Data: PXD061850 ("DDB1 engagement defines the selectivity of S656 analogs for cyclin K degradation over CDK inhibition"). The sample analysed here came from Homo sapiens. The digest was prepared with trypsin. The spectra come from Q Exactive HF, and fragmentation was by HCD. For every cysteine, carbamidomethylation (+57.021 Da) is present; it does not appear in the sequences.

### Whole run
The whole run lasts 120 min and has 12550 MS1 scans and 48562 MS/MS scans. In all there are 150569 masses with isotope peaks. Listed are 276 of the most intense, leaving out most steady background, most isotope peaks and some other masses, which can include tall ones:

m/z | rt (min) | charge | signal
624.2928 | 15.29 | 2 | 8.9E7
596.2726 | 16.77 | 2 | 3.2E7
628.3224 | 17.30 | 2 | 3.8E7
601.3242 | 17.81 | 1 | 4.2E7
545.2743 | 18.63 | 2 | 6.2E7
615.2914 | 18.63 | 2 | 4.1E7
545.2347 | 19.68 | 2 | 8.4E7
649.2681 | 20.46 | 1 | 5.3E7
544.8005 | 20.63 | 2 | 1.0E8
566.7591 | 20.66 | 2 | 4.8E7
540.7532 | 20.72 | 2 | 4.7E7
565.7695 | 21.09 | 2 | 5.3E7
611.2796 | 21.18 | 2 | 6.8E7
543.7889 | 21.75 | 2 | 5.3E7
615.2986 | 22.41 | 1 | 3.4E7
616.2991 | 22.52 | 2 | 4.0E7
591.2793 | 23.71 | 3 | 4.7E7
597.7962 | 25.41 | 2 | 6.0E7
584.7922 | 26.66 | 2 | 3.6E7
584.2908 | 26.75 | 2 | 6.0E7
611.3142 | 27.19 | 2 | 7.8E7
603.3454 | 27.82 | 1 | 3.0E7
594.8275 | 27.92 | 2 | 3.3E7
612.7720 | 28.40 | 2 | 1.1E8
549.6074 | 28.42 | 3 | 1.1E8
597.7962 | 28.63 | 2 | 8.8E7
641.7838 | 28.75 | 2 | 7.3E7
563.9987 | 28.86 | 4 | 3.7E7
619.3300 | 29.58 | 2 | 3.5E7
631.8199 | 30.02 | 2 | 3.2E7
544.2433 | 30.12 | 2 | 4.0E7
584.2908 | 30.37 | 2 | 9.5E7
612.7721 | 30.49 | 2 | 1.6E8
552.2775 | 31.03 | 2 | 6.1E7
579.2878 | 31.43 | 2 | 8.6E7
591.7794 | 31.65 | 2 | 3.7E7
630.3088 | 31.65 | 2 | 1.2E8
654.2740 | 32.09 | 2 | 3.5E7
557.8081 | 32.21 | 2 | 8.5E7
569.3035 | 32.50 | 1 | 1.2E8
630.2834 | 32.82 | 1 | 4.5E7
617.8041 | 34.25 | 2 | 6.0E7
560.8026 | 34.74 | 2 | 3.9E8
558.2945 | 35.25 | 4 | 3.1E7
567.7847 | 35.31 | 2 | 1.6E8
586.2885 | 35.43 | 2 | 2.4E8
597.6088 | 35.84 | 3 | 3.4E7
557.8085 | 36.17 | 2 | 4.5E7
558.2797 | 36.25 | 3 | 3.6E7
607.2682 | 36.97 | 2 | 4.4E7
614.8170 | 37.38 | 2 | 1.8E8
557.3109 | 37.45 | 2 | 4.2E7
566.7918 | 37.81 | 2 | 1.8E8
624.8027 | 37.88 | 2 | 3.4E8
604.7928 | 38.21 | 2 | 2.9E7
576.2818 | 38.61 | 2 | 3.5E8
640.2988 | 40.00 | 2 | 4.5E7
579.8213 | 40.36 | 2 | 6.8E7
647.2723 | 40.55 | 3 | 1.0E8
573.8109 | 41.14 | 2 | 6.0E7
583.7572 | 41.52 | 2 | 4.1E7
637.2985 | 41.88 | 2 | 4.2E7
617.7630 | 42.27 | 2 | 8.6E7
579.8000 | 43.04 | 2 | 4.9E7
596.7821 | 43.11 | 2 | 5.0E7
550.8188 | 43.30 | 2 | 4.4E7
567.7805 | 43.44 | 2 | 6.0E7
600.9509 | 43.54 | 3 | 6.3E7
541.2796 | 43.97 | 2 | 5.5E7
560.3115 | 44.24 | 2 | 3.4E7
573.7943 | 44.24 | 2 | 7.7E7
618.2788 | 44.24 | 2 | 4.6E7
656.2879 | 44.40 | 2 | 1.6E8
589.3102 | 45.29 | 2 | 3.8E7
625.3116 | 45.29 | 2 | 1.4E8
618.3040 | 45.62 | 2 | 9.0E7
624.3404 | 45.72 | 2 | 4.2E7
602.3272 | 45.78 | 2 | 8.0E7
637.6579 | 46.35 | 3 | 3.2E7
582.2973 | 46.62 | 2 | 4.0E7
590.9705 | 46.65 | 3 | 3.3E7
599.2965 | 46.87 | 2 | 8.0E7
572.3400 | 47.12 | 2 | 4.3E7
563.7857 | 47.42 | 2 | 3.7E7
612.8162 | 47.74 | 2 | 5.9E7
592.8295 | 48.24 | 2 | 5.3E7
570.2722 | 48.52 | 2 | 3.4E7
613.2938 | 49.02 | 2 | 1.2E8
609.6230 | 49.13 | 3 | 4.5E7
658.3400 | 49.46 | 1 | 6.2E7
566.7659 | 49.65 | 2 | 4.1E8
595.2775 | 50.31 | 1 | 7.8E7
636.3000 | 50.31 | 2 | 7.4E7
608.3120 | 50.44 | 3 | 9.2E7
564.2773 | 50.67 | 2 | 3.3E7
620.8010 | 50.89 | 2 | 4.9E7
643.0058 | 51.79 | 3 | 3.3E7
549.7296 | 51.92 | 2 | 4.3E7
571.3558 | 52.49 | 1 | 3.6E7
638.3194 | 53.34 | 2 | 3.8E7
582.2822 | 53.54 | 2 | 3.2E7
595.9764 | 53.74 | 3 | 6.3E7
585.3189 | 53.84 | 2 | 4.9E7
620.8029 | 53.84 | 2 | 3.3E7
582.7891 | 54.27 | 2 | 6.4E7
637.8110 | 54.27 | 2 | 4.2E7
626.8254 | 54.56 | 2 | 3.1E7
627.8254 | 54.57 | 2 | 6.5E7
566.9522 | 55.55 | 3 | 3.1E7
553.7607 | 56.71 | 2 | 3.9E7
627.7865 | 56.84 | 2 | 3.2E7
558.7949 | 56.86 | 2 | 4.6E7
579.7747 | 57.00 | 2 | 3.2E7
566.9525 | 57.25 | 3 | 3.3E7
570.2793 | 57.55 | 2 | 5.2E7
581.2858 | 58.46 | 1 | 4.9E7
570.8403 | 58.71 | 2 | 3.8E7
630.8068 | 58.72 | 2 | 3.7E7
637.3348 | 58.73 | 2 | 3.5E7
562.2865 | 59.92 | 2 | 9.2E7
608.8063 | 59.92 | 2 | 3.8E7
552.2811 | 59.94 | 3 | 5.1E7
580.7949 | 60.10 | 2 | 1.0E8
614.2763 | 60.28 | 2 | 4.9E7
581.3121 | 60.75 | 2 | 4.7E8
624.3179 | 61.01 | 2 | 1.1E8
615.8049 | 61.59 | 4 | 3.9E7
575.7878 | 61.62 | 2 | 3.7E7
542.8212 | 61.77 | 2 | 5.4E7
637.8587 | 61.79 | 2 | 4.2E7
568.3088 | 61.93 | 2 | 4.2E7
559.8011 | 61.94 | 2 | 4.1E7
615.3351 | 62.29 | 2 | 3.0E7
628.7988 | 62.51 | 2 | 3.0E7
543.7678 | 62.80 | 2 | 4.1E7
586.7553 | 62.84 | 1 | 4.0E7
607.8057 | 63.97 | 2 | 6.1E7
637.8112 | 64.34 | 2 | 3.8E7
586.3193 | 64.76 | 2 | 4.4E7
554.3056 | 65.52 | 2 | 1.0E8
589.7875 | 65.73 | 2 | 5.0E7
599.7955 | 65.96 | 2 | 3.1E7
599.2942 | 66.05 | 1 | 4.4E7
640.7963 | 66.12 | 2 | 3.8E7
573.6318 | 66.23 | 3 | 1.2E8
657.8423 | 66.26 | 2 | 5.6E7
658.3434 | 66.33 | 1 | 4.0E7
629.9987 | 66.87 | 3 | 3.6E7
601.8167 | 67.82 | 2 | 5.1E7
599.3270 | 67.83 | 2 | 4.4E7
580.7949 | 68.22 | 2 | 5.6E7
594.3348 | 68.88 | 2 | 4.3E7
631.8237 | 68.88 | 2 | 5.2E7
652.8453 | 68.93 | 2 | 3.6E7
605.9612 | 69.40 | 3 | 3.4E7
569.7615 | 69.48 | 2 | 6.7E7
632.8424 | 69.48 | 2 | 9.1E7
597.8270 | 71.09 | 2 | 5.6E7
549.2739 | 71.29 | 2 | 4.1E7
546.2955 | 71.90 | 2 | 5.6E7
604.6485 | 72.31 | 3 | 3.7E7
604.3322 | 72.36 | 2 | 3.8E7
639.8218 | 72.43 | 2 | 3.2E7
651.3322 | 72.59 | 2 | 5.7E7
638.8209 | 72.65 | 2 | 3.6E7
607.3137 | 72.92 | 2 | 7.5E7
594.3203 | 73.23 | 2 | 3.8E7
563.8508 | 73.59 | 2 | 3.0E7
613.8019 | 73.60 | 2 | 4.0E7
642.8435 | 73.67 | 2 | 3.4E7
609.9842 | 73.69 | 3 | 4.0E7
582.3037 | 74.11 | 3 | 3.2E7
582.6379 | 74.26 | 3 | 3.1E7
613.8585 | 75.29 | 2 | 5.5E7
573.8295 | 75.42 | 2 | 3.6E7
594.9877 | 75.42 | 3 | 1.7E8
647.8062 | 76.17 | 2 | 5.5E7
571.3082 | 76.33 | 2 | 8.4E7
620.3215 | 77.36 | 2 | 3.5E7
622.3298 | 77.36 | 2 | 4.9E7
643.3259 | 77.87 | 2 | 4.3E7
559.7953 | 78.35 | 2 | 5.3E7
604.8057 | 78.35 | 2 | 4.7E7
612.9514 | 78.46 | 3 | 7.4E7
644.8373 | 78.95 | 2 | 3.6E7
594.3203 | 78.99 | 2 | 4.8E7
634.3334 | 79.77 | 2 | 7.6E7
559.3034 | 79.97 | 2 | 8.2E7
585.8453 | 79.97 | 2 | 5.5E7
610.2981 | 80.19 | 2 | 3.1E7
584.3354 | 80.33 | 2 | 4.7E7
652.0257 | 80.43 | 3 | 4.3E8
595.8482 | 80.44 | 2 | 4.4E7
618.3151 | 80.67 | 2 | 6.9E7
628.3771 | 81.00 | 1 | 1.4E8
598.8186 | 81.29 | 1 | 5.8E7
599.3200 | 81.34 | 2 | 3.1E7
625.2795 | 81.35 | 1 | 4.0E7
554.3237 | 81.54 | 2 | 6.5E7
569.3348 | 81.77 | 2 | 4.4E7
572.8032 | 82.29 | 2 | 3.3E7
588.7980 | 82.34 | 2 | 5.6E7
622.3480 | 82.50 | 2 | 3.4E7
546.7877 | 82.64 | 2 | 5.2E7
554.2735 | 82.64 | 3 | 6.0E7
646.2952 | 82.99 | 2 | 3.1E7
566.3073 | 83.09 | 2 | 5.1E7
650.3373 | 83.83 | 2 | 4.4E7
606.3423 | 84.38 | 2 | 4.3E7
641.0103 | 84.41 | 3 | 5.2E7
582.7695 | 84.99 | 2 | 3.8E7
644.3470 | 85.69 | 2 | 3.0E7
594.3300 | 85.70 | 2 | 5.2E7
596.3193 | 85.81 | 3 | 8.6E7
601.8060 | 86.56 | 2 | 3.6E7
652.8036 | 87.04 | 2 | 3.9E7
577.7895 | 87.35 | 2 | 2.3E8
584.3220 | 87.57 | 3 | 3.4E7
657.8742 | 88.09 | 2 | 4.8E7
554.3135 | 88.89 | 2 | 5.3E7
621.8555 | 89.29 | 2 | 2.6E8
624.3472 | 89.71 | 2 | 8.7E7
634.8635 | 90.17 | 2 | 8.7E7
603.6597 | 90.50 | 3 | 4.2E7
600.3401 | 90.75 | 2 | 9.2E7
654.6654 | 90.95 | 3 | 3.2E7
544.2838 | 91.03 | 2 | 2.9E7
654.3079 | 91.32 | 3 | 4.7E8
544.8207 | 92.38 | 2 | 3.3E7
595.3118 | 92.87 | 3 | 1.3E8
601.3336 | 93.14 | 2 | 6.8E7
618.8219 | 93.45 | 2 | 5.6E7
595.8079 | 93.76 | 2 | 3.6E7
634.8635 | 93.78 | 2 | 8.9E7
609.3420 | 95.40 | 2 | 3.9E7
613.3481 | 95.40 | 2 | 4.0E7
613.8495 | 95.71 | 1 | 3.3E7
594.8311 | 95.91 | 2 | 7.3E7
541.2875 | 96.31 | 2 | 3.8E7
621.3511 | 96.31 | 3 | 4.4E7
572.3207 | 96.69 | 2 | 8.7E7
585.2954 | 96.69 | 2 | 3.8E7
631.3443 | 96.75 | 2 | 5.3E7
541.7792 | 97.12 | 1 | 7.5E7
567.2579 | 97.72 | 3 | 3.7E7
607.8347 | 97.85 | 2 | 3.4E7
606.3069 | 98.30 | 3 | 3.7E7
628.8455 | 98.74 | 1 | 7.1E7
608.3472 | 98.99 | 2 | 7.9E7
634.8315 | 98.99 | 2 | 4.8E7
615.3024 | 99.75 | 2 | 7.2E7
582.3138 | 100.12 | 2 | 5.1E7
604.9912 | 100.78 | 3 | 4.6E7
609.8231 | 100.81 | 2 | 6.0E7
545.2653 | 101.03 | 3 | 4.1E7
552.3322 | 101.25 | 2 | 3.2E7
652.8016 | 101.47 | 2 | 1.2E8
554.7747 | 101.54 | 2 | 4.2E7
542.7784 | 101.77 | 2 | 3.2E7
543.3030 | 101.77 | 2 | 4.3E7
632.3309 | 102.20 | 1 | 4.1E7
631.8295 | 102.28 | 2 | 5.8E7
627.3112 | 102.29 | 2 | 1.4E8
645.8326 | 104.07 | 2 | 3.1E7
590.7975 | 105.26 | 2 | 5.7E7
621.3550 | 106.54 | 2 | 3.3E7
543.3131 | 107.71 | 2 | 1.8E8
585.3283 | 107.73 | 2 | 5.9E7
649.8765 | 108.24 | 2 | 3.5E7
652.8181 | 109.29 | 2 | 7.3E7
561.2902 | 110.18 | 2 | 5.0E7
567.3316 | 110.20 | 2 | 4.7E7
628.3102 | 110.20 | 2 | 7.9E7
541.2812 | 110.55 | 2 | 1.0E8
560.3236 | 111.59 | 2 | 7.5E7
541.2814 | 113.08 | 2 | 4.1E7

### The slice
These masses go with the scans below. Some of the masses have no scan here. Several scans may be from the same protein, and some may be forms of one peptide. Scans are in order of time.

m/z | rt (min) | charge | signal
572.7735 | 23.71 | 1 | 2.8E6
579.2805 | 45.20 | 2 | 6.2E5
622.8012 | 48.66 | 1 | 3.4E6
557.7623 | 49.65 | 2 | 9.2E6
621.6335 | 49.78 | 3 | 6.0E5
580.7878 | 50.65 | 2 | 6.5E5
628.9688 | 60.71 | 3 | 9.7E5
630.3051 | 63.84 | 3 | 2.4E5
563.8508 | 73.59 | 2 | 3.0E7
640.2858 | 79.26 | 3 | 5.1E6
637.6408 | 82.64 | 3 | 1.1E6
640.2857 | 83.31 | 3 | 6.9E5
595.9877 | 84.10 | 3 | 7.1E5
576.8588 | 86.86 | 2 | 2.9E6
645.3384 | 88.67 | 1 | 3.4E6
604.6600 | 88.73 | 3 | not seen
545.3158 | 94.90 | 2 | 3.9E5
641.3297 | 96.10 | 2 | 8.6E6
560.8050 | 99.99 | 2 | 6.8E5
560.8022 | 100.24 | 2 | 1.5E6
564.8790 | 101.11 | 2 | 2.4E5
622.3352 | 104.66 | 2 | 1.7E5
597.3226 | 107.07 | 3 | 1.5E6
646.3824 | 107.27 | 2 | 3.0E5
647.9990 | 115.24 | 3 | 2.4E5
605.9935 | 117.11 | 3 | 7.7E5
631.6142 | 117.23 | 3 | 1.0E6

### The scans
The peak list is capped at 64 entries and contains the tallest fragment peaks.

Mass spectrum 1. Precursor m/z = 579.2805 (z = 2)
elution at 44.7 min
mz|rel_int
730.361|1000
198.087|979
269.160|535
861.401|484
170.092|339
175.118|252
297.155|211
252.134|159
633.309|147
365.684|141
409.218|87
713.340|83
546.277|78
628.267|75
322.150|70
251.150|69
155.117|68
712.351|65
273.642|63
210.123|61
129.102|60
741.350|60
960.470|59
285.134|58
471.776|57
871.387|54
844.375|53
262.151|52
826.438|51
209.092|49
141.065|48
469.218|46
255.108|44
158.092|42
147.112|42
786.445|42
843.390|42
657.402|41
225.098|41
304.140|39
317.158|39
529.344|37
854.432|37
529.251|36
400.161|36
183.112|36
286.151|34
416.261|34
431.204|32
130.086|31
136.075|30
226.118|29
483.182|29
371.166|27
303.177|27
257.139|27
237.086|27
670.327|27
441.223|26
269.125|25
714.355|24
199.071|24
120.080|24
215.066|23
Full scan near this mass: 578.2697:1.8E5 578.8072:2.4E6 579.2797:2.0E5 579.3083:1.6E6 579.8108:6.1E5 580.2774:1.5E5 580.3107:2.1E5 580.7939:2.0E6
What each peak is: 730.361: y6; 198.087: b2; 269.160: a3; 861.401: y7; 170.092: a2; 175.118: y1; 297.155: b3; 633.309: y5; 365.684: y6^2+; 409.218: y3; 713.340: y6-NH3; 546.277: y4; 322.150: internal-PSH; 712.351: y6-H2O; 960.470: y8; 285.134: internal-HF; 844.375: y7-NH3; 262.151: y2; 141.065: b1; 469.218: internal-PSHF; 158.092: y1-NH3; 843.390: y7-H2O; 225.098: internal-SH; 304.140: internal-PSH-H2O; 317.158: y5^2+; 529.251: y4-NH3; 431.204: y7^2+; 257.139: internal-HF-CO; 120.080: F immonium
Putative peptide: (+26.02)-NGVMPSHFSR
How sure: good
Protein: Small ribosomal subunit protein eS19 (RPS19, P39019)

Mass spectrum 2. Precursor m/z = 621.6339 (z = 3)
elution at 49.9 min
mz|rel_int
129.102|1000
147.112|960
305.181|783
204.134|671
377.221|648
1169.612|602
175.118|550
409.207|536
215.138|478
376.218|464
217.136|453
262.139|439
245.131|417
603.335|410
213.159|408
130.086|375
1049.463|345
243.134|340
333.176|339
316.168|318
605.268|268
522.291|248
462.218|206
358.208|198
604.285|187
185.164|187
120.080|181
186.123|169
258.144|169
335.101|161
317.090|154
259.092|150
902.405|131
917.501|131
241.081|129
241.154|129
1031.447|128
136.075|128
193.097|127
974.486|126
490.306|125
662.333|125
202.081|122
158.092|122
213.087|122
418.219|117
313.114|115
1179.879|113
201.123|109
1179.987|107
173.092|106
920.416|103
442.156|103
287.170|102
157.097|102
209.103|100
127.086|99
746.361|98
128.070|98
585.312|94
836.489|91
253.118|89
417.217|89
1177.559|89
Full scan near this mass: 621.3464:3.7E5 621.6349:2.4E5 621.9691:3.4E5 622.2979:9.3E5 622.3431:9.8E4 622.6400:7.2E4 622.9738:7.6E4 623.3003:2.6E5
What each peak is: 129.102: y1-H2O; 147.112: y1; 215.138: a2; 130.086: y1-NH3; 1049.463: y9; 243.134: b2; 333.176: y3; 462.218: y4; 258.144: y2-H2O; 902.405: y8-H2O; 1031.447: y9-H2O; 662.333: y6; 920.416: y8; 746.361: y13^2+; 1177.559: y10
Putative peptide: IEENSLKEEESIEGEK
How sure: firm
Protein: Chromodomain-helicase-DNA-binding protein 4 (CHD4, Q14839)

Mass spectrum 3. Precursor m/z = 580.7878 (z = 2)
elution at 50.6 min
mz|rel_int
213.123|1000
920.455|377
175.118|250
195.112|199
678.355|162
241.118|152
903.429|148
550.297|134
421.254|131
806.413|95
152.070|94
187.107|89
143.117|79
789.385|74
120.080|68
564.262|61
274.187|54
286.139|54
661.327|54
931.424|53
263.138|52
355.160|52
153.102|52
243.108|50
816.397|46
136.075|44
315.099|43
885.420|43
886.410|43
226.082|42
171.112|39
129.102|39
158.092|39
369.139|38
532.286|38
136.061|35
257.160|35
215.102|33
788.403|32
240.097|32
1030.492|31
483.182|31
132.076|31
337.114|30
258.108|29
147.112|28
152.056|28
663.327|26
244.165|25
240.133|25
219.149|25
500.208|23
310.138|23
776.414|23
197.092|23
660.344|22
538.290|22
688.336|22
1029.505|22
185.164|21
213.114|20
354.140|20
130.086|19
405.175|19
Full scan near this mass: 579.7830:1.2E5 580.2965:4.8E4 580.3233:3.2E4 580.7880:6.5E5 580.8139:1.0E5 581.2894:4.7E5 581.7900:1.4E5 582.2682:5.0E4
What each peak is: 213.123: a2; 920.455: y7; 175.118: y1; 678.355: y5; 241.118: b2; 903.429: y7-NH3; 550.297: y4; 421.254: y3; 806.413: y6; 789.385: y6-NH3; 120.080: F immonium; 274.187: y2; 661.327: y5-NH3; 355.160: b3; 243.108: internal-NQ; 158.092: y1-NH3; 532.286: y4-H2O; 257.160: y2-NH3; 788.403: y6-H2O; 240.097: internal-QE-H2O; 258.108: internal-QE; 500.208: internal-NQQE; 660.344: y5-H2O; 405.175: internal-QEF
Putative peptide: (+26.02)-DVNQQEFVR
How sure: good
Protein: Small ribosomal subunit protein eS19 (RPS19, P39019)

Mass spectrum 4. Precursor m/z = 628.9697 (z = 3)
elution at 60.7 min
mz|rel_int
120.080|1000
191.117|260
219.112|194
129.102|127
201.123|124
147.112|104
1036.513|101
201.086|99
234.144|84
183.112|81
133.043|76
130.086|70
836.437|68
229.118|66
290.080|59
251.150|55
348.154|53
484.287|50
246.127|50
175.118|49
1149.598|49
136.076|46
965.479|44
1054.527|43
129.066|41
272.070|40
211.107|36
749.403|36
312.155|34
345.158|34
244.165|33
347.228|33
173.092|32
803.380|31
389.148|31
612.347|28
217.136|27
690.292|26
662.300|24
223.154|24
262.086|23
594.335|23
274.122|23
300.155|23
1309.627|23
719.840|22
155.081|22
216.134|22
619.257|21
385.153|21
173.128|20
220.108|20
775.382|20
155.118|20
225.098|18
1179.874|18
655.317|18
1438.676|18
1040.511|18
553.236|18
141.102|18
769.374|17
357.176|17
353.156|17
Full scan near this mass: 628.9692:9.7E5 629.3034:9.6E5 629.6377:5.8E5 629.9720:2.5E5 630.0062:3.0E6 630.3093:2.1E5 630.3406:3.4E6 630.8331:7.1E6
What each peak is: 120.080: F immonium; 191.117: a2; 219.112: b2; 129.102: y1-H2O; 201.123: internal-LS; 147.112: y1; 1036.513: y9; 201.086: internal-AE; 234.144: y2; 183.112: internal-LS-H2O; 133.043: C(cam) immonium; 130.086: y1-NH3; 836.437: y7; 229.118: internal-EV; 290.080: internal-EC; 251.150: internal-HL; 348.154: b3; 484.287: y4; 246.127: internal-CL-CO; 1149.598: y10; 965.479: y8; 272.070: internal-EC-H2O; 211.107: internal-EV-H2O; 749.403: y6; 345.158: internal-CLA; 347.228: y3; 173.092: internal-AE-CO; 389.148: internal-VEC; 612.347: y5; 223.154: internal-HL-CO; 262.086: internal-EC-CO; 594.335: y5-H2O; 274.122: internal-CL; 300.155: internal-AEV; 1309.627: y11; 719.840: y12^2+; 216.134: y2-H2O; 173.128: internal-LS-CO; 225.098: internal-SH; 655.317: y11^2+; 1438.676: y12; 769.374: y13^2+; 353.156: internal-SHQ
Putative peptide: FAEVECLAESHQHLSK
How sure: firm
Protein: Chromodomain-helicase-DNA-binding protein 4 (CHD4, Q14839)

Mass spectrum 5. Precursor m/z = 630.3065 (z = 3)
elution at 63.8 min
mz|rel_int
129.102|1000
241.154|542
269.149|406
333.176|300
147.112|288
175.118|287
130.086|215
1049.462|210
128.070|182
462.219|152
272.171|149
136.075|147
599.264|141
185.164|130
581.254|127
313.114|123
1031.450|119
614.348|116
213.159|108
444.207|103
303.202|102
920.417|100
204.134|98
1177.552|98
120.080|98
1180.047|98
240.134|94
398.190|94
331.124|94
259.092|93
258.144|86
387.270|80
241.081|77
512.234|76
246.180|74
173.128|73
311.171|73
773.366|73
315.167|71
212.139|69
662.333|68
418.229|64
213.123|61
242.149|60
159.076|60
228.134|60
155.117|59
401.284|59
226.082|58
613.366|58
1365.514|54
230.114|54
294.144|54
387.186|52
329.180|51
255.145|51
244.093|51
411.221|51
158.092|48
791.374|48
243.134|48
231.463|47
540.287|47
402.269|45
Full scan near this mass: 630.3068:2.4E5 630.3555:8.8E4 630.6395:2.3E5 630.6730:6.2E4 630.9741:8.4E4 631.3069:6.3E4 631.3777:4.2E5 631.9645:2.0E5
Against scan 2, this peptide measures about 26.02 Da heavier. The peaks in common include scan 2's y1, y3, y4, y6, y8, y9 and y10. Shifted by that mass: that scan's b2 to 269.149.
What each peak is: 129.102: y1-H2O; 241.154: a2; 269.149: b2; 333.176: y3; 147.112: y1; 130.086: y1-NH3; 1049.462: y9; 462.219: y4; 599.264: b5; 581.254: b5-H2O; 313.114: internal-ENS-H2O; 1031.450: y9-H2O; 444.207: y4-H2O; 920.417: y8; 1177.552: y10; 398.190: b3; 331.124: internal-ENS; 259.092: internal-EE; 258.144: y2-H2O; 241.081: internal-EE-H2O; 512.234: b4; 773.366: y7-H2O; 315.167: y3-H2O; 662.333: y6; 226.082: internal-EN-H2O; 387.186: y7-H2O^2+; 244.093: internal-EN; 791.374: y7; 243.134: internal-IE
Putative peptide: (+26.02)-IEENSLKEEESIEGEK
How sure: good
Protein: Chromodomain-helicase-DNA-binding protein 4 (CHD4, Q14839)

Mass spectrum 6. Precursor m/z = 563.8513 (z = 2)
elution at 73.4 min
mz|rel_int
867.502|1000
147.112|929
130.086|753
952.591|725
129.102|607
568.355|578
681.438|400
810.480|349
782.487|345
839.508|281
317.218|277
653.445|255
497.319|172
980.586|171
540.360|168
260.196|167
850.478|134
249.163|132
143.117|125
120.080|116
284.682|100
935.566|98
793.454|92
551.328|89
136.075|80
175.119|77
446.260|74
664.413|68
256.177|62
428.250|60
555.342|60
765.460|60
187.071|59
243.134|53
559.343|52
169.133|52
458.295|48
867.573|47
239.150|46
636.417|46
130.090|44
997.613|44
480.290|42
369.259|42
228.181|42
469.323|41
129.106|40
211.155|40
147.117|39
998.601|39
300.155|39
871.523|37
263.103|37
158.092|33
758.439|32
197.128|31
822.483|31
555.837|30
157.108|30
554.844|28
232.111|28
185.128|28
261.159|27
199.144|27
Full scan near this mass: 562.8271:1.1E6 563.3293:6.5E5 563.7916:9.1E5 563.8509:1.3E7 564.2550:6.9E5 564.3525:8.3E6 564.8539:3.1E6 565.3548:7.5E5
What each peak is: 867.502: b8; 147.112: y1; 130.086: y1-NH3; 952.591: a9; 129.102: y1-H2O; 568.355: b5; 681.438: b6; 810.480: b7; 782.487: a7; 839.508: a8; 317.218: y3; 653.445: a6; 497.319: b4; 980.586: b9; 540.360: a5; 260.196: y2; 850.478: b8-NH3; 284.682: b5^2+; 793.454: b7-NH3; 551.328: b5-NH3; 446.260: y4; 664.413: b6-NH3; 256.177: b2; 428.250: y4-H2O; 187.071: internal-EG; 243.134: internal-LE; 559.343: y5; 239.150: b2-NH3; 480.290: b4-NH3; 369.259: b3; 228.181: a2; 469.323: a4; 300.155: internal-LEG; 871.523: y8; 758.439: y7; 554.844: parent-H2O^2+; 185.128: internal-AL
Putative peptide: RVLQALEGLK
How sure: firm
Protein: Small ribosomal subunit protein eS19 (RPS19, P39019)

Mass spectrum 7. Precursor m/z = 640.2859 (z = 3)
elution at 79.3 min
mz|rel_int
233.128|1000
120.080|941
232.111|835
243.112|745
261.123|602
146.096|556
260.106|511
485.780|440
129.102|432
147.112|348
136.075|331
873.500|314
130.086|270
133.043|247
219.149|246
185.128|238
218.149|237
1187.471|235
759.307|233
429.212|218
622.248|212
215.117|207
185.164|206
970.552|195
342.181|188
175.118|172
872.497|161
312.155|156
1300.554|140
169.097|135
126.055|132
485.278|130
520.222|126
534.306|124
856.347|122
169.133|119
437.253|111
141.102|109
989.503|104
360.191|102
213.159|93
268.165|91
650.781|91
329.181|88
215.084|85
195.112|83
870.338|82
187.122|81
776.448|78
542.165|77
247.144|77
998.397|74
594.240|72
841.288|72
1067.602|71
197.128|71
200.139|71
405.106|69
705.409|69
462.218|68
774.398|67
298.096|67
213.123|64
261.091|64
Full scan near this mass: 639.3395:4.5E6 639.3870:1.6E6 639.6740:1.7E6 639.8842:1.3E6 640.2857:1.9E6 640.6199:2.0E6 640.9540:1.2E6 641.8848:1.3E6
What each peak is: 233.128: a2; 120.080: F immonium; 232.111: internal-VC-CO; 243.112: b2-H2O; 261.123: b2; 146.096: a1; 260.106: internal-VC; 129.102: y1-H2O; 147.112: y1; 130.086: y1-NH3; 133.043: C(cam) immonium; 218.149: y2; 1187.471: y10; 759.307: y6; 622.248: y5; 185.164: internal-VL-CO; 342.181: b3-H2O; 1300.554: y11; 520.222: b4; 360.191: b3; 213.159: internal-VL; 650.781: y11^2+; 329.181: y3-H2O; 870.338: y7-NH3; 542.165: internal-HCDE; 998.397: y8-NH3; 594.240: y10^2+; 200.139: y2-H2O; 405.106: internal-CDE; 462.218: y4; 298.096: internal-HC
Putative peptide: (+26.02)-FSVCVLGDQQHCDEAK
How sure: good
Protein: Large ribosomal subunit protein uL1 (RPL10A, P62906)

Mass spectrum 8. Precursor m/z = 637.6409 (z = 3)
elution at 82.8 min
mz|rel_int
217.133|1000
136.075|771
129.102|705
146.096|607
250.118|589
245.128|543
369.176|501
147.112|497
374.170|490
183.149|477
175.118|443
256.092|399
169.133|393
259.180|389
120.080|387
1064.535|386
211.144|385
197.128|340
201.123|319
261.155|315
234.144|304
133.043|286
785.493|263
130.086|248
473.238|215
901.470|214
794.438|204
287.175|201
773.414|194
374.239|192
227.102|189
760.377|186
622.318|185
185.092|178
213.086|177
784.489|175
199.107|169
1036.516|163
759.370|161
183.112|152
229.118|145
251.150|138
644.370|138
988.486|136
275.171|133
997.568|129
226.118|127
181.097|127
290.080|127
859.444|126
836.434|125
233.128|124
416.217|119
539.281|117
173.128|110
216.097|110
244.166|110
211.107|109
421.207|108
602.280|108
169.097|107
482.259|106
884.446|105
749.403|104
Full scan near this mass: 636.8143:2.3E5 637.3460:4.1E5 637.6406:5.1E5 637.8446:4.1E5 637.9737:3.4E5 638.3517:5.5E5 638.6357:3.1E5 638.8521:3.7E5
Compared with scan 4, the neutral mass is about 26.01 Da heavier. Recurring here: that scan's y1, y2, y6, y7 and y9. Moved by the same mass: scan 4's b2 to 245.128, b3 to 374.170.
What each peak is: 217.133: a2; 129.102: y1-H2O; 146.096: a1; 245.128: b2; 147.112: y1; 374.170: b3; 120.080: F immonium; 234.144: y2; 133.043: C(cam) immonium; 130.086: y1-NH3; 473.238: b4; 1036.516: y9; 836.434: y7; 602.280: b5; 749.403: y6
Putative peptide: (+26.02)-FAEVECLAESHQHLSK
How sure: good
Protein: Chromodomain-helicase-DNA-binding protein 4 (CHD4, Q14839)

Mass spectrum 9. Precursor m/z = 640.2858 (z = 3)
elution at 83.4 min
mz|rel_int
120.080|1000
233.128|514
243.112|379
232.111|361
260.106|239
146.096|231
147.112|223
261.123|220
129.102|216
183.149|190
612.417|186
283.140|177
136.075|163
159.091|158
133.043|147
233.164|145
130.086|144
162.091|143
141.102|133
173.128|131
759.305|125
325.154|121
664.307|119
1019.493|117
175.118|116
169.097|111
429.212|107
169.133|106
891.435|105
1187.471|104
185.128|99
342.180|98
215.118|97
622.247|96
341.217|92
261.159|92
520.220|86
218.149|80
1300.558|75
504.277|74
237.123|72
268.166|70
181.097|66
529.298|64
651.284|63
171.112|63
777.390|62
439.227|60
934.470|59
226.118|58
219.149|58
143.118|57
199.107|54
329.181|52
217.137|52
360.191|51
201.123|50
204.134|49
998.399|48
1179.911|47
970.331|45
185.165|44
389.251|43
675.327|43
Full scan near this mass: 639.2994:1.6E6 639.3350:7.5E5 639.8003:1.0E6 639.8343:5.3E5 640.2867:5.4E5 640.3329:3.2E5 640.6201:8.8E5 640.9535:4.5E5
Same precursor as scan 7, but 4 min later. The peaks in common include scan 7's b3, b4, y1, y2, y5, y6, y10 and y11.
What each peak is: 120.080: F immonium; 233.128: a2; 243.112: b2-H2O; 232.111: internal-VC-CO; 260.106: internal-VC; 146.096: a1; 147.112: y1; 261.123: b2; 129.102: y1-H2O; 133.043: C(cam) immonium; 130.086: y1-NH3; 759.305: y6; 1187.471: y10; 342.180: b3-H2O; 622.247: y5; 520.220: b4; 218.149: y2; 1300.558: y11; 171.112: internal-LG; 143.118: internal-LG-CO; 329.181: y3-H2O; 360.191: b3; 201.123: y2-NH3; 998.399: y8-NH3
Putative peptide: (+26.02)-FSVCVLGDQQHCDEAK
How sure: good
Protein: Large ribosomal subunit protein uL1 (RPL10A, P62906)

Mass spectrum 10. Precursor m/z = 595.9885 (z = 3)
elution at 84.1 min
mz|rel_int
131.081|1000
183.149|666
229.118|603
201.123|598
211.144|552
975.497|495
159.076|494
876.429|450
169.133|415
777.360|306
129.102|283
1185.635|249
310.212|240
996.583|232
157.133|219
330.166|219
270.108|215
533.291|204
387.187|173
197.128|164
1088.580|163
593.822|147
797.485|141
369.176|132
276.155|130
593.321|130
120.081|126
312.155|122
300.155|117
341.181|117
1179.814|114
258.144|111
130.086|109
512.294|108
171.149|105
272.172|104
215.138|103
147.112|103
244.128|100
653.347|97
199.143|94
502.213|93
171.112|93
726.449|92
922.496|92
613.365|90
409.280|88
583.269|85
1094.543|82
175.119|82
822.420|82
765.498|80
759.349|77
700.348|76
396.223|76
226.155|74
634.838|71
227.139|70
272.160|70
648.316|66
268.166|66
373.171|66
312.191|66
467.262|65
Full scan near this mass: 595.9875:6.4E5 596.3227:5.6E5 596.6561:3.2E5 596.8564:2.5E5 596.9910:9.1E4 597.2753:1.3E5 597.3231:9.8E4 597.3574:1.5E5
What each peak is: 131.081: a2; 975.497: y8; 159.076: b2; 876.429: y7; 777.360: y6; 129.102: y1-H2O; 1185.635: y10; 310.212: internal-PIV; 330.166: internal-DLT; 533.291: y4; 387.187: b4; 1088.580: y9; 593.822: y10^2+ M+1; 369.176: b4-H2O; 276.155: y2; 593.321: y10^2+; 312.155: internal-DLT-H2O; 300.155: internal-AID; 258.144: y2-H2O; 130.086: y1-NH3; 147.112: y1; 653.347: internal-PIVVED; 502.213: internal-EDKE; 409.280: internal-PIVV; 759.349: y6-H2O; 634.838: y11-H2O^2+; 272.160: b3; 648.316: y5; 373.171: internal-EDK; 312.191: internal-LTP
Putative peptide: SAIDLTPIVVEDKEEK
How sure: firm
Protein: Chromodomain-helicase-DNA-binding protein 4 (CHD4, Q14839)

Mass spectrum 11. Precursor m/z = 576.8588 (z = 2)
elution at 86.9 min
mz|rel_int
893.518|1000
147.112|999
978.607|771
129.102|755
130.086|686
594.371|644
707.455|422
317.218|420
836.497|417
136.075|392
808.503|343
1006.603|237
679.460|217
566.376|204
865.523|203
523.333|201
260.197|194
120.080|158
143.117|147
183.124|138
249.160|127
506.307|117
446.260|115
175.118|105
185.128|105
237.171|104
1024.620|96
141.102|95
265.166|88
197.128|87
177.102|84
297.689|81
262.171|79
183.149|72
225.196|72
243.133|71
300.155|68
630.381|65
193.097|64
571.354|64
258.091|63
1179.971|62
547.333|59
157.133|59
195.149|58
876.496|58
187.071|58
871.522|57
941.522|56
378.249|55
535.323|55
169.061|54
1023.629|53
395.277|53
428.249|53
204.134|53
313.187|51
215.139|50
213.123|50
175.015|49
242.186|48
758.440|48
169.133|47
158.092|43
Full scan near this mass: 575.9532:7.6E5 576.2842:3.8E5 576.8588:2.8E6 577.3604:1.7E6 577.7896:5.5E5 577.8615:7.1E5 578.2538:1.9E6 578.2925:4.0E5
Relative to scan 6, this peptide measures about 26.01 Da heavier. Shared peaks include scan 6's y1, y2, y3, y4, y7 and y8. Moved by the same mass, divided by the ion's charge: that scan's b3 to 395.277, b4 to 523.333, b5 to 594.371, b5^2+ to 297.689, b6 to 707.455.
What each peak is: 893.518: b8; 147.112: y1; 978.607: a9; 129.102: y1-H2O; 130.086: y1-NH3; 594.371: b5; 707.455: b6; 317.218: y3; 836.497: b7; 808.503: a7; 1006.603: b9; 679.460: a6; 566.376: a5; 865.523: a8; 523.333: b4; 260.197: y2; 183.124: b1; 506.307: b4-NH3; 446.260: y4; 185.128: internal-AL; 265.166: b2-NH3; 297.689: b5^2+; 243.133: internal-LE; 300.155: internal-LEG; 630.381: y6; 157.133: internal-AL-CO; 876.496: b8-NH3; 187.071: internal-EG; 871.522: y8; 378.249: b3-NH3; 169.061: internal-EG-H2O; 395.277: b3; 428.249: y4-H2O; 313.187: internal-LQA; 215.139: internal-LE-CO; 242.186: y2-H2O; 758.440: y7
Putative peptide: (+26.02)-RVLQALEGLK
How sure: good
Protein: Small ribosomal subunit protein eS19 (RPS19, P39019)

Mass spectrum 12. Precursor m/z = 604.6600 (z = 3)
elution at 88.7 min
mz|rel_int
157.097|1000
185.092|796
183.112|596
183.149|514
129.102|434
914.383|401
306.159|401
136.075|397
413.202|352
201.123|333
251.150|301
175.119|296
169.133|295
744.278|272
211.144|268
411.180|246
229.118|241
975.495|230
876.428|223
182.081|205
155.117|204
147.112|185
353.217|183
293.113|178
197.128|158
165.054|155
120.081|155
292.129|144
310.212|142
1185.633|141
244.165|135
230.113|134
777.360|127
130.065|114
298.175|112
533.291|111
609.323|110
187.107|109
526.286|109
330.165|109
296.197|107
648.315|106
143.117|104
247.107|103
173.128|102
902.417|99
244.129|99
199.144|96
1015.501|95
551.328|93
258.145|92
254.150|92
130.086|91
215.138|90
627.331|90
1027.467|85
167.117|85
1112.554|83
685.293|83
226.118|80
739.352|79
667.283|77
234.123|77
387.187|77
Relative to scan 10, the neutral mass is about 26.01 Da heavier. Shared peaks include scan 10's y1, y4, y5, y6, y7, y8 and y10. Shifted by that mass: scan 10's b2 to 185.092, b3 to 298.175, b4 to 413.202.
What each peak is: 157.097: a2; 185.092: b2; 129.102: y1-H2O; 413.202: b4; 975.495: y8; 876.428: y7; 147.112: y1; 310.212: internal-PIV; 1185.633: y10; 777.360: y6; 298.175: b3; 533.291: y4; 609.323: b6-H2O; 526.286: b5; 330.165: internal-DLT; 648.315: y5; 258.145: y2-H2O; 130.086: y1-NH3; 627.331: b6; 387.187: y3-H2O
Putative peptide: (+26.02)-SAIDLTPIVVEDKEEK
How sure: good
Protein: Chromodomain-helicase-DNA-binding protein 4 (CHD4, Q14839)

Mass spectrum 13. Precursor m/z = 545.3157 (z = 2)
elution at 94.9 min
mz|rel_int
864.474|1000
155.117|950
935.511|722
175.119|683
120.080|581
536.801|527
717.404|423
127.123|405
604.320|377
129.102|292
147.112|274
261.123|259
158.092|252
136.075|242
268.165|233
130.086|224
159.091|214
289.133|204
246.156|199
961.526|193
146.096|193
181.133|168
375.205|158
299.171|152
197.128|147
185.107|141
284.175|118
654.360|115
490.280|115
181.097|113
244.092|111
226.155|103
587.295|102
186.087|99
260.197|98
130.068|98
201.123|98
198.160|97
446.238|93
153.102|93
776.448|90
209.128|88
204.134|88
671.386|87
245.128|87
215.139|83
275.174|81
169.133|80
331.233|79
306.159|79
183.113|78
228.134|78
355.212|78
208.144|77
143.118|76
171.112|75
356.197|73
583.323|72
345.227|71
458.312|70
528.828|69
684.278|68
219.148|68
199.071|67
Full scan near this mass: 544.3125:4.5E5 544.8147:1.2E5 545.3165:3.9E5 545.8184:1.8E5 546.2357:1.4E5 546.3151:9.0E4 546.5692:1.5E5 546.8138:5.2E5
What each peak is: 864.474: y7; 155.117: b1; 935.511: y8; 175.119: y1; 120.080: F immonium; 536.801: parent-NH3^2+; 717.404: y6; 127.123: a1; 604.320: y5; 158.092: y1-NH3; 289.133: y2-NH3; 375.205: internal-FLN; 299.171: internal-LNA; 654.360: b6-NH3; 490.280: y4; 226.155: b2; 587.295: y5-NH3; 186.087: internal-NA; 198.160: a2; 446.238: internal-AFLN; 209.128: b2-NH3; 671.386: b6; 306.159: y2; 228.134: internal-LN; 355.212: b3-H2O; 208.144: b2-H2O; 356.197: b3-NH3; 583.323: b5-NH3; 345.227: a3
Putative peptide: (+26.02)-KAFLNAIMR
How sure: good
Protein: Chromodomain-helicase-DNA-binding protein 4 (CHD4, Q14839) (or a close relative)

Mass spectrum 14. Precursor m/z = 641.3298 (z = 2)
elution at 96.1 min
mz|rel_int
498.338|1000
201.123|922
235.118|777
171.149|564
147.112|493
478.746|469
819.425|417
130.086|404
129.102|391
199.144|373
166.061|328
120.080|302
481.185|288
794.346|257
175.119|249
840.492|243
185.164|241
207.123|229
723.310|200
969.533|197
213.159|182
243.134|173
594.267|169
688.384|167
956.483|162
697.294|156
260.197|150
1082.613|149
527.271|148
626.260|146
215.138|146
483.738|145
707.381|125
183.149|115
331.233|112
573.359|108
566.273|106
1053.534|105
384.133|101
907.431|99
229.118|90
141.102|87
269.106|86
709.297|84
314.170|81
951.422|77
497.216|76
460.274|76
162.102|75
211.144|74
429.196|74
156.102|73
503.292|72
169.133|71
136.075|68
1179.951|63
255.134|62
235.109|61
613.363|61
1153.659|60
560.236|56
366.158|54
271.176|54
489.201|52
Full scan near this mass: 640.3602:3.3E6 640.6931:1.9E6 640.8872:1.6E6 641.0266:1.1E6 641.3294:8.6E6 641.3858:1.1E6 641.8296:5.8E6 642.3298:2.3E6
What each peak is: 201.123: a2; 147.112: y1; 478.746: y8^2+; 819.425: y7; 130.086: y1-NH3; 129.102: y1-H2O; 481.185: internal-PHMD; 723.310: internal-PHMDIE; 594.267: b5; 688.384: y6; 956.483: y8; 260.197: y2; 527.271: y9^2+; 331.233: y3; 573.359: y5; 566.273: a5; 1053.534: y9; 384.133: internal-HMD; 229.118: b2; 709.297: b6; 314.170: internal-IEA; 951.422: b8; 497.216: internal-HMDI; 460.274: y4; 429.196: internal-DIEA; 366.158: internal-PHM; 489.201: internal-MDIE
Putative peptide: DIPHMDIEALK
How sure: firm
Protein: Large ribosomal subunit protein uL1 (RPL10A, P62906)

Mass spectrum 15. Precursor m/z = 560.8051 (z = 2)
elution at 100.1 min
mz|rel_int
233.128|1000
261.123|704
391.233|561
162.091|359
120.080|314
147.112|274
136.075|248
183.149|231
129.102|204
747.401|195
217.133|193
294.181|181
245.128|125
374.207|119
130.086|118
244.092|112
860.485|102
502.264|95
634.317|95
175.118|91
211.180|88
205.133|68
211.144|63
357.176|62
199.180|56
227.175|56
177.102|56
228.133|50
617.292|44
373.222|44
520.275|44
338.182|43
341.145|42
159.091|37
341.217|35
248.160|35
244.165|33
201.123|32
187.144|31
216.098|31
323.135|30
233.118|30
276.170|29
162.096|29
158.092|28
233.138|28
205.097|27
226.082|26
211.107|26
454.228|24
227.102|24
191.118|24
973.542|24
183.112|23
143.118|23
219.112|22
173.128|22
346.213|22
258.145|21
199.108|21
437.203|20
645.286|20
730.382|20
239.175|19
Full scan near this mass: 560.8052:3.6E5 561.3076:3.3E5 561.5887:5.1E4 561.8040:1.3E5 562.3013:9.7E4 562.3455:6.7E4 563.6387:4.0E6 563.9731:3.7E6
What each peak is: 233.128: a2; 261.123: b2; 391.233: y3; 162.091: a1; 120.080: F immonium; 147.112: y1; 136.075: Y immonium; 129.102: y1-H2O; 747.401: y6; 217.133: internal-PF-CO; 294.181: y2; 245.128: internal-PF; 374.207: b3; 130.086: y1-NH3; 244.092: internal-NE; 860.485: y7; 502.264: y4-H2O; 634.317: y5; 357.176: internal-LNE; 199.180: internal-IL-CO; 227.175: internal-IL; 228.133: internal-LN; 617.292: y5-NH3; 373.222: y3-H2O; 520.275: y4; 341.145: internal-NEP; 341.217: internal-ILN; 216.098: internal-NE-CO; 323.135: internal-NEP-H2O; 276.170: y2-H2O; 226.082: internal-NE-H2O; 454.228: internal-LNEP; 227.102: internal-EP; 346.213: a3; 199.108: internal-EP-CO; 730.382: b6
Putative peptide: (+26.02)-YAILNEPFK
How sure: good
Protein: Chromodomain-helicase-DNA-binding protein 4 (CHD4, Q14839)

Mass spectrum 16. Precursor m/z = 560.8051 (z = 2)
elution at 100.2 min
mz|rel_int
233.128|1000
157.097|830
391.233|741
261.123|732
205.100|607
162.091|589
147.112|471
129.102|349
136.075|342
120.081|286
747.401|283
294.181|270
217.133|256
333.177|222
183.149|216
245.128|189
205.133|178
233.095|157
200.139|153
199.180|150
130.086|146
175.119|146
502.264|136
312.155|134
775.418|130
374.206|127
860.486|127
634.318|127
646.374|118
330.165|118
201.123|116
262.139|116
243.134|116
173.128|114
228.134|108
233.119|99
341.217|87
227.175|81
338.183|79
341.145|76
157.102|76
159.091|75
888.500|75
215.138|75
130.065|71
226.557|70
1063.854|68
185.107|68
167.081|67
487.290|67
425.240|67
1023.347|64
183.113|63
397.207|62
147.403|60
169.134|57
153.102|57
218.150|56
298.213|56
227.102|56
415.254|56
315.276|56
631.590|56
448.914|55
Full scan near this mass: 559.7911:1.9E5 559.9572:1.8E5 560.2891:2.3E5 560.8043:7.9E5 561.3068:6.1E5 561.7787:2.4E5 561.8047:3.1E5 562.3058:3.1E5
Same precursor as scan 15 and at about the same time. The peaks in common include that scan's b2, b3, y1, y2, y3, y5, y6 and y7.
What each peak is: 233.128: a2; 391.233: y3; 261.123: b2; 162.091: a1; 147.112: y1; 129.102: y1-H2O; 136.075: Y immonium; 120.081: F immonium; 747.401: y6; 294.181: y2; 217.133: internal-PF-CO; 245.128: internal-PF; 200.139: internal-LN-CO; 199.180: internal-IL-CO; 130.086: y1-NH3; 502.264: y4-H2O; 374.206: b3; 860.486: y7; 634.318: y5; 228.134: internal-LN; 341.217: internal-ILN; 227.175: internal-IL; 341.145: internal-NEP; 487.290: b4; 298.213: internal-AIL; 227.102: internal-EP
Putative peptide: (+26.02)-YAILNEPFK
How sure: good
Protein: Chromodomain-helicase-DNA-binding protein 4 (CHD4, Q14839)

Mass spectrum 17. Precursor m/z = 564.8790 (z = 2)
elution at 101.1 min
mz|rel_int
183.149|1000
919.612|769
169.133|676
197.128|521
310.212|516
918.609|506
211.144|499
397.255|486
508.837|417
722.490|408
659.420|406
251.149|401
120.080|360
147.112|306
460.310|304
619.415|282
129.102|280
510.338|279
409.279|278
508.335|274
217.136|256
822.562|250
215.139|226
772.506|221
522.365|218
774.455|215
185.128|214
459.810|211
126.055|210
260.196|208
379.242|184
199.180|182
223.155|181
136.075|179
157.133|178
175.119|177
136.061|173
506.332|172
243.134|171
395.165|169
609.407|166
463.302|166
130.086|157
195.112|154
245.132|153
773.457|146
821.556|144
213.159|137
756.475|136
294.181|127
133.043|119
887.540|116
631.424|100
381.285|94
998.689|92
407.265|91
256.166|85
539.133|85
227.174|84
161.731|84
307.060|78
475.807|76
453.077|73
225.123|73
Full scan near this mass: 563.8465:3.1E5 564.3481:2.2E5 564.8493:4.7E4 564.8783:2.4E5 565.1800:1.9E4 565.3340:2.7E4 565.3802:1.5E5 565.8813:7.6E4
What each peak is: 183.149: a2; 310.212: internal-PVL; 918.609: y8; 211.144: b2; 397.255: y3; 722.490: y6; 659.420: internal-PVLVLH; 147.112: y1; 619.415: b6; 129.102: y1-H2O; 510.338: y4; 409.279: internal-PVLV; 508.335: y9^2+; 522.365: internal-PVLVL; 459.810: y8^2+; 260.196: y2; 379.242: y3-H2O; 506.332: internal-PPVLV; 609.407: y5; 463.302: internal-LVLH; 130.086: y1-NH3; 821.556: y7; 294.181: internal-PPV; 407.265: b4
Putative peptide: LPPVLVLHLK
How sure: firm
Protein: Ubiquitin carboxyl-terminal hydrolase 10 (USP10, Q14694)

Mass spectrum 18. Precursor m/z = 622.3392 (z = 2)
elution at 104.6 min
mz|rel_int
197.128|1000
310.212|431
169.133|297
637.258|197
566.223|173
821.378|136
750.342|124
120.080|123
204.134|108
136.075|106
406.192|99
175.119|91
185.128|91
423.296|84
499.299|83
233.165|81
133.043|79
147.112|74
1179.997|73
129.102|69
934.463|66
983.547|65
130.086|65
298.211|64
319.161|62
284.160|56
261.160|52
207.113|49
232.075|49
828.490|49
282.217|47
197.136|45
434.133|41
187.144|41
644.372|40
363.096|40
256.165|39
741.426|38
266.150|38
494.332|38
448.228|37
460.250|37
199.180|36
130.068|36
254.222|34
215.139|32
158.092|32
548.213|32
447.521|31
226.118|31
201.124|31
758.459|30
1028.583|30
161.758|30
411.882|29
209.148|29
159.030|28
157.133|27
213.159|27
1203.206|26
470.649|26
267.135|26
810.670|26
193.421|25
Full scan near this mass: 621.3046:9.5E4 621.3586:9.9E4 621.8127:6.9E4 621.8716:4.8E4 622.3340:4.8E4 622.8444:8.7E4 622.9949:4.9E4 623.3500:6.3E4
What each peak is: 197.128: b2; 310.212: b3; 169.133: a2; 637.258: y6; 566.223: y5; 821.378: y8; 750.342: y7; 204.134: y2; 406.192: y4; 185.128: internal-LA; 423.296: b4; 133.043: C(cam) immonium; 147.112: y1; 129.102: y1-H2O; 934.463: y9; 130.086: y1-NH3; 298.211: internal-LLA; 319.161: y3; 232.075: internal-AC; 282.217: a3; 434.133: internal-ACSD; 363.096: internal-CSD; 256.165: internal-ALA; 494.332: b5; 548.213: y5-H2O; 157.133: internal-LA-CO
Putative peptide: (+26.02)-LGLLALACSDGK
How sure: good
Protein: General transcription factor 3C polypeptide 2 (GTF3C2, Q8WUA4)

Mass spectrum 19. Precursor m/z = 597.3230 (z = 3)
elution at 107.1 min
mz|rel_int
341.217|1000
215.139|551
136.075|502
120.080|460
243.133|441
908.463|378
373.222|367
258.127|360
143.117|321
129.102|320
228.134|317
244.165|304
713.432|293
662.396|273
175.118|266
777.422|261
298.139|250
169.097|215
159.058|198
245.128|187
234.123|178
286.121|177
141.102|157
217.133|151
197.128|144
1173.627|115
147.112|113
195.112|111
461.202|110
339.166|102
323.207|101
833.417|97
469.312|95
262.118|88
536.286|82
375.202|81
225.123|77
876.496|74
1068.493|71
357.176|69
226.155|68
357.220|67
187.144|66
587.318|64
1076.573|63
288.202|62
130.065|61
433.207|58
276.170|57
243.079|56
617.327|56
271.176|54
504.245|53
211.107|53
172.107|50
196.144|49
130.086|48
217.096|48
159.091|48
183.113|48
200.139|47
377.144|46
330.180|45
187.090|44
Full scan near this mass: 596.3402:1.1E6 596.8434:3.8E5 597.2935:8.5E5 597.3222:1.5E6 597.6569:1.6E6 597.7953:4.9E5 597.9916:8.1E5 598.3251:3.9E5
What each peak is: 341.217: y3; 215.139: a2; 136.075: Y immonium; 120.080: F immonium; 243.133: b2; 373.222: internal-PFK; 129.102: y1-H2O; 228.134: internal-IN; 244.165: y2; 713.432: y6; 298.139: internal-PAE; 169.097: internal-PA; 245.128: internal-FP; 234.123: internal-NF-CO; 141.102: internal-PA-CO; 217.133: internal-FP-CO; 1173.627: y10; 147.112: y1; 195.112: internal-PP; 461.202: internal-PAEY; 339.166: internal-EIN-H2O; 323.207: y3-H2O; 469.312: y4; 262.118: internal-NF; 536.286: internal-YPFK; 375.202: internal-INF; 225.123: b2-H2O; 876.496: y7; 357.176: internal-EIN; 226.155: y2-H2O; 357.220: y6^2+; 587.318: y10^2+; 1076.573: y9; 276.170: internal-FK; 617.327: b5; 504.245: internal-EINF; 130.086: y1-NH3; 200.139: internal-IN-CO
Putative peptide: IEINFPAEYPFKPPK
How sure: firm
Protein: Ubiquitin-conjugating enzyme E2 L3 (UBE2L3, P68036)

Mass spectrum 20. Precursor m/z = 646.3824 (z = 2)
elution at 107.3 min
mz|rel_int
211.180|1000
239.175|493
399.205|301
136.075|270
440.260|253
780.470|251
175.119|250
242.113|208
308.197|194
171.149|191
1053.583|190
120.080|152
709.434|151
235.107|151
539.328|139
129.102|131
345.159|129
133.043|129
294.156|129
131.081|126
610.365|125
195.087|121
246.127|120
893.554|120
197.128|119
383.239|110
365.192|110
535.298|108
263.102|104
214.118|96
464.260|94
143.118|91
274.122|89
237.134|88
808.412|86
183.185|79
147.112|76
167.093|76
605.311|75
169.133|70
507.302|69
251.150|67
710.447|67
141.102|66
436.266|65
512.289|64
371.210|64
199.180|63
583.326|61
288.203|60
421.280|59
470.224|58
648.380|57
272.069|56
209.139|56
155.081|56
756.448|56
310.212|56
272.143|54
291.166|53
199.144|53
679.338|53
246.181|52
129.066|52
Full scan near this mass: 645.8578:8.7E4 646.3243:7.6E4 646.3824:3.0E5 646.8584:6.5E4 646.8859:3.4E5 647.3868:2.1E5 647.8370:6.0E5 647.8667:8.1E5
What each peak is: 211.180: a2; 239.175: b2; 399.205: b3; 440.260: y4; 780.470: y8; 1053.583: y10; 709.434: y7; 539.328: y5; 129.102: y1-H2O; 345.159: internal-CLA; 133.043: C(cam) immonium; 294.156: internal-VGH; 610.365: y6; 195.087: internal-GH; 246.127: internal-LC-CO; 893.554: y9; 383.239: y3; 365.192: internal-AVGH; 274.122: internal-LC; 237.134: internal-HV; 147.112: y1; 167.093: internal-GH-CO; 512.289: b4; 371.210: a3; 583.326: b5; 209.139: internal-HV-CO; 246.181: y2
Putative peptide: (+26.02)-VLCLAVAVGHVK
How sure: good
Protein: Large ribosomal subunit protein uL1 (RPL10A, P62906)

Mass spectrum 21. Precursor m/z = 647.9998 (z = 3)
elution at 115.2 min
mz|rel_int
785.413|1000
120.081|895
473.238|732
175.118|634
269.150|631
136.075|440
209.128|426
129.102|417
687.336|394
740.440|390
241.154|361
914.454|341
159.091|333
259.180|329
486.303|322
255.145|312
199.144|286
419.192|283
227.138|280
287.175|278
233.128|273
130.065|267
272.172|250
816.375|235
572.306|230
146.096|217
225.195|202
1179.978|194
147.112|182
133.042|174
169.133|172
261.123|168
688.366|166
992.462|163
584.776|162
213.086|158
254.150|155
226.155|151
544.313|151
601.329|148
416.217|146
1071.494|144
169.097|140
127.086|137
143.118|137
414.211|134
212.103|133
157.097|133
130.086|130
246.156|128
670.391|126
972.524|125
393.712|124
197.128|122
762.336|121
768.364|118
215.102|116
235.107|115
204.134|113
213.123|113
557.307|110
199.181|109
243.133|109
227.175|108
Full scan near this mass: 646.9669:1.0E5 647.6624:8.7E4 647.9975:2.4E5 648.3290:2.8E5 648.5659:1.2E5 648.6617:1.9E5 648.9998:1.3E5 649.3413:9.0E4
What each peak is: 785.413: y7; 120.081: F immonium; 473.238: b4; 175.118: y1; 269.150: b2; 129.102: internal-GV-CO; 687.336: b6; 241.154: a2; 914.454: y8; 486.303: y4; 255.145: y2-NH3; 419.192: internal-FGVD; 272.172: y2; 816.375: b7; 572.306: b5; 688.366: y6; 544.313: a5; 601.329: y5; 416.217: b3; 157.097: internal-GV; 215.102: internal-VD; 243.133: internal-IE
Putative peptide: (+26.02)-IEFGVDEVIEPSDTLPR
How sure: good
Protein: Ubiquitin carboxyl-terminal hydrolase 10 (USP10, Q14694)

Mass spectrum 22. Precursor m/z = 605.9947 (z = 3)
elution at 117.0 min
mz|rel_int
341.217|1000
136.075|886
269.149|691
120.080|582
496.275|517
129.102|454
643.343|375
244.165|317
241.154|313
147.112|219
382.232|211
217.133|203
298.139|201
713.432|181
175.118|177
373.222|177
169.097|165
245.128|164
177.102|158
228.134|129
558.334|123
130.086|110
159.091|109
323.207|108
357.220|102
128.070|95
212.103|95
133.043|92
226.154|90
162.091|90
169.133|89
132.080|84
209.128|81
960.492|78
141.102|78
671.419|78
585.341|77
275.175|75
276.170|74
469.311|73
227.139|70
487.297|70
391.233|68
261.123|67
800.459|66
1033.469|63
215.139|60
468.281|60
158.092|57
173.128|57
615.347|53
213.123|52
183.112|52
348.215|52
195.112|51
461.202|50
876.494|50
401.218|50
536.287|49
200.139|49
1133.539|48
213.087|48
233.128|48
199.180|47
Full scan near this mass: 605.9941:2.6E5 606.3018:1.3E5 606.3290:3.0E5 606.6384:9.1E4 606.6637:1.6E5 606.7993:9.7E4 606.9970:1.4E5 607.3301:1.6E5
Against scan 19, this peptide measures about 26.02 Da heavier. Recurring here: scan 19's y1, y2, y3, y4, y6, y6^2+ and y7. Shifted by that mass: scan 19's b2 to 269.149, b5 to 643.343.
What each peak is: 341.217: y3; 136.075: Y immonium; 269.149: b2; 120.080: F immonium; 496.275: b4; 129.102: y1-H2O; 643.343: b5; 244.165: y2; 241.154: a2; 147.112: y1; 382.232: b3; 217.133: internal-FP-CO; 298.139: internal-PAE; 713.432: y6; 373.222: internal-PFK; 169.097: internal-PA; 245.128: internal-FP; 228.134: internal-IN; 130.086: y1-NH3; 323.207: y3-H2O; 357.220: y6^2+; 226.154: y2-H2O; 141.102: internal-PA-CO; 276.170: internal-FK; 469.311: y4; 227.139: y2-NH3; 261.123: internal-YP; 468.281: a4; 615.347: a5; 195.112: internal-PP; 461.202: internal-PAEY; 876.494: y7; 536.287: internal-YPFK; 200.139: internal-IN-CO; 233.128: internal-YP-CO
Putative peptide: (+26.02)-IEINFPAEYPFKPPK
How sure: good
Protein: Ubiquitin-conjugating enzyme E2 L3 (UBE2L3, P68036)

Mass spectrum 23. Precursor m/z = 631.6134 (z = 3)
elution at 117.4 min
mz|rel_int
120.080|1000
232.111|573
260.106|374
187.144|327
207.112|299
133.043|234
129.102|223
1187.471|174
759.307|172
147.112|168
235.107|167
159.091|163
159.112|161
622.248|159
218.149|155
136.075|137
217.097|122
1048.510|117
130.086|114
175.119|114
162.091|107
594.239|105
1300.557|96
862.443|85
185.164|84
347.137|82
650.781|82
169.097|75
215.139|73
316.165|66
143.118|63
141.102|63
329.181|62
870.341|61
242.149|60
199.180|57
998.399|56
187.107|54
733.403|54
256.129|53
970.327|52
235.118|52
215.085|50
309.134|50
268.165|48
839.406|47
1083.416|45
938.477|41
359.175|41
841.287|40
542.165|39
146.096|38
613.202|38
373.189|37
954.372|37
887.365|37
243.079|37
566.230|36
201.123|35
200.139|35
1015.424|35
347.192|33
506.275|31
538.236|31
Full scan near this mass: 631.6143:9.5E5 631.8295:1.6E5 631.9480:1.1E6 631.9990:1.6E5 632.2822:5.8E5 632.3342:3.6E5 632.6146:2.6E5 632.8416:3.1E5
Relative to scan 9, this peptide measures about 26.02 Da lighter. The peaks in common include scan 9's y1, y2, y5, y6, y10 and y11. Shifted by that mass: that scan's b2 to 235.107.
What each peak is: 120.080: F immonium; 232.111: internal-VC-CO; 260.106: internal-VC; 207.112: a2; 133.043: C(cam) immonium; 129.102: y1-H2O; 1187.471: y10; 759.307: y6; 147.112: y1; 235.107: b2; 159.112: internal-SV-CO; 622.248: y5; 218.149: y2; 217.097: b2-H2O; 130.086: y1-NH3; 594.239: y10^2+; 1300.557: y11; 347.137: internal-SVC; 650.781: y11^2+; 169.097: internal-SV-H2O; 316.165: b3-H2O; 329.181: y3-H2O; 870.341: y7-NH3; 998.399: y8-NH3; 187.107: internal-SV; 359.175: internal-VCV; 542.165: internal-HCDE; 373.189: internal-CVL; 887.365: y7; 201.123: y2-NH3; 200.139: y2-H2O; 1015.424: y8; 347.192: y3
Putative peptide: FSVCVLGDQQHCDEAK
How sure: firm
Protein: Large ribosomal subunit protein uL1 (RPL10A, P62906)

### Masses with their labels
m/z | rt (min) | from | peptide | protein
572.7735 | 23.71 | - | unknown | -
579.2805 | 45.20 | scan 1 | (+26.02)-NGVMPSHFSR | RPS19
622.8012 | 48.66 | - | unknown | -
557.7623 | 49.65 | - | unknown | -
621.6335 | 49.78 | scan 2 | IEENSLKEEESIEGEK | CHD4
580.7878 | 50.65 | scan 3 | (+26.02)-DVNQQEFVR | RPS19
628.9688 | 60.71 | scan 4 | FAEVECLAESHQHLSK | CHD4
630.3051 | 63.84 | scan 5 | (+26.02)-IEENSLKEEESIEGEK | CHD4
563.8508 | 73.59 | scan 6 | RVLQALEGLK | RPS19
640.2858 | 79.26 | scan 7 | (+26.02)-FSVCVLGDQQHCDEAK | RPL10A
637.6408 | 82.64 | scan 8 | (+26.02)-FAEVECLAESHQHLSK | CHD4
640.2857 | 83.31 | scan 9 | (+26.02)-FSVCVLGDQQHCDEAK | RPL10A
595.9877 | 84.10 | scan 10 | SAIDLTPIVVEDKEEK | CHD4
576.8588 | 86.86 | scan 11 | (+26.02)-RVLQALEGLK | RPS19
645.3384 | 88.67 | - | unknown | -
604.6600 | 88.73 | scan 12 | (+26.02)-SAIDLTPIVVEDKEEK | CHD4
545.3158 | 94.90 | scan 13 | (+26.02)-KAFLNAIMR | CHD4 (or a close relative)
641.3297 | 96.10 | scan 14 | DIPHMDIEALK | RPL10A
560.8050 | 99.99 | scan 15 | (+26.02)-YAILNEPFK | CHD4
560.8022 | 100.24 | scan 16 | (+26.02)-YAILNEPFK | CHD4
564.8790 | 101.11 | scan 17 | LPPVLVLHLK | USP10
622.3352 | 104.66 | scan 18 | (+26.02)-LGLLALACSDGK | GTF3C2
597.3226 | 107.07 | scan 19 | IEINFPAEYPFKPPK | UBE2L3
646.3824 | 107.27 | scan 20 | (+26.02)-VLCLAVAVGHVK | RPL10A
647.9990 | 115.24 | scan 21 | (+26.02)-IEFGVDEVIEPSDTLPR | USP10
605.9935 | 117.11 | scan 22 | (+26.02)-IEINFPAEYPFKPPK | UBE2L3
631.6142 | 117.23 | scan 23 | FSVCVLGDQQHCDEAK | RPL10A

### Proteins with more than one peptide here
- Scans 1, 3, 6 and 11: 3 peptides of Small ribosomal subunit protein eS19 (RPS19, P39019). These scans cover residues 8-16, 85-94 and 102-111 of its 145 residues.
- Scans 2, 4, 5, 8, 10, 12, 13, 15 and 16: 5 peptides of Chromodomain-helicase-DNA-binding protein 4 (CHD4, Q14839). These scans cover residues 1422-1430, 1566-1581, 1648-1663, 1758-1766 and 1822-1837 of its 1912 residues. 1 of the peptides could also come from a close relative.
- Scans 7, 9, 14, 20 and 23: 3 peptides of Large ribosomal subunit protein uL1 (RPL10A, P62906). These scans cover residues 63-78, 81-91 and 162-173 of its 217 residues.
- Scans 17 and 21: 2 peptides of Ubiquitin carboxyl-terminal hydrolase 10 (USP10, Q14694). These scans cover residues 57-73 and 678-687 of its 798 residues.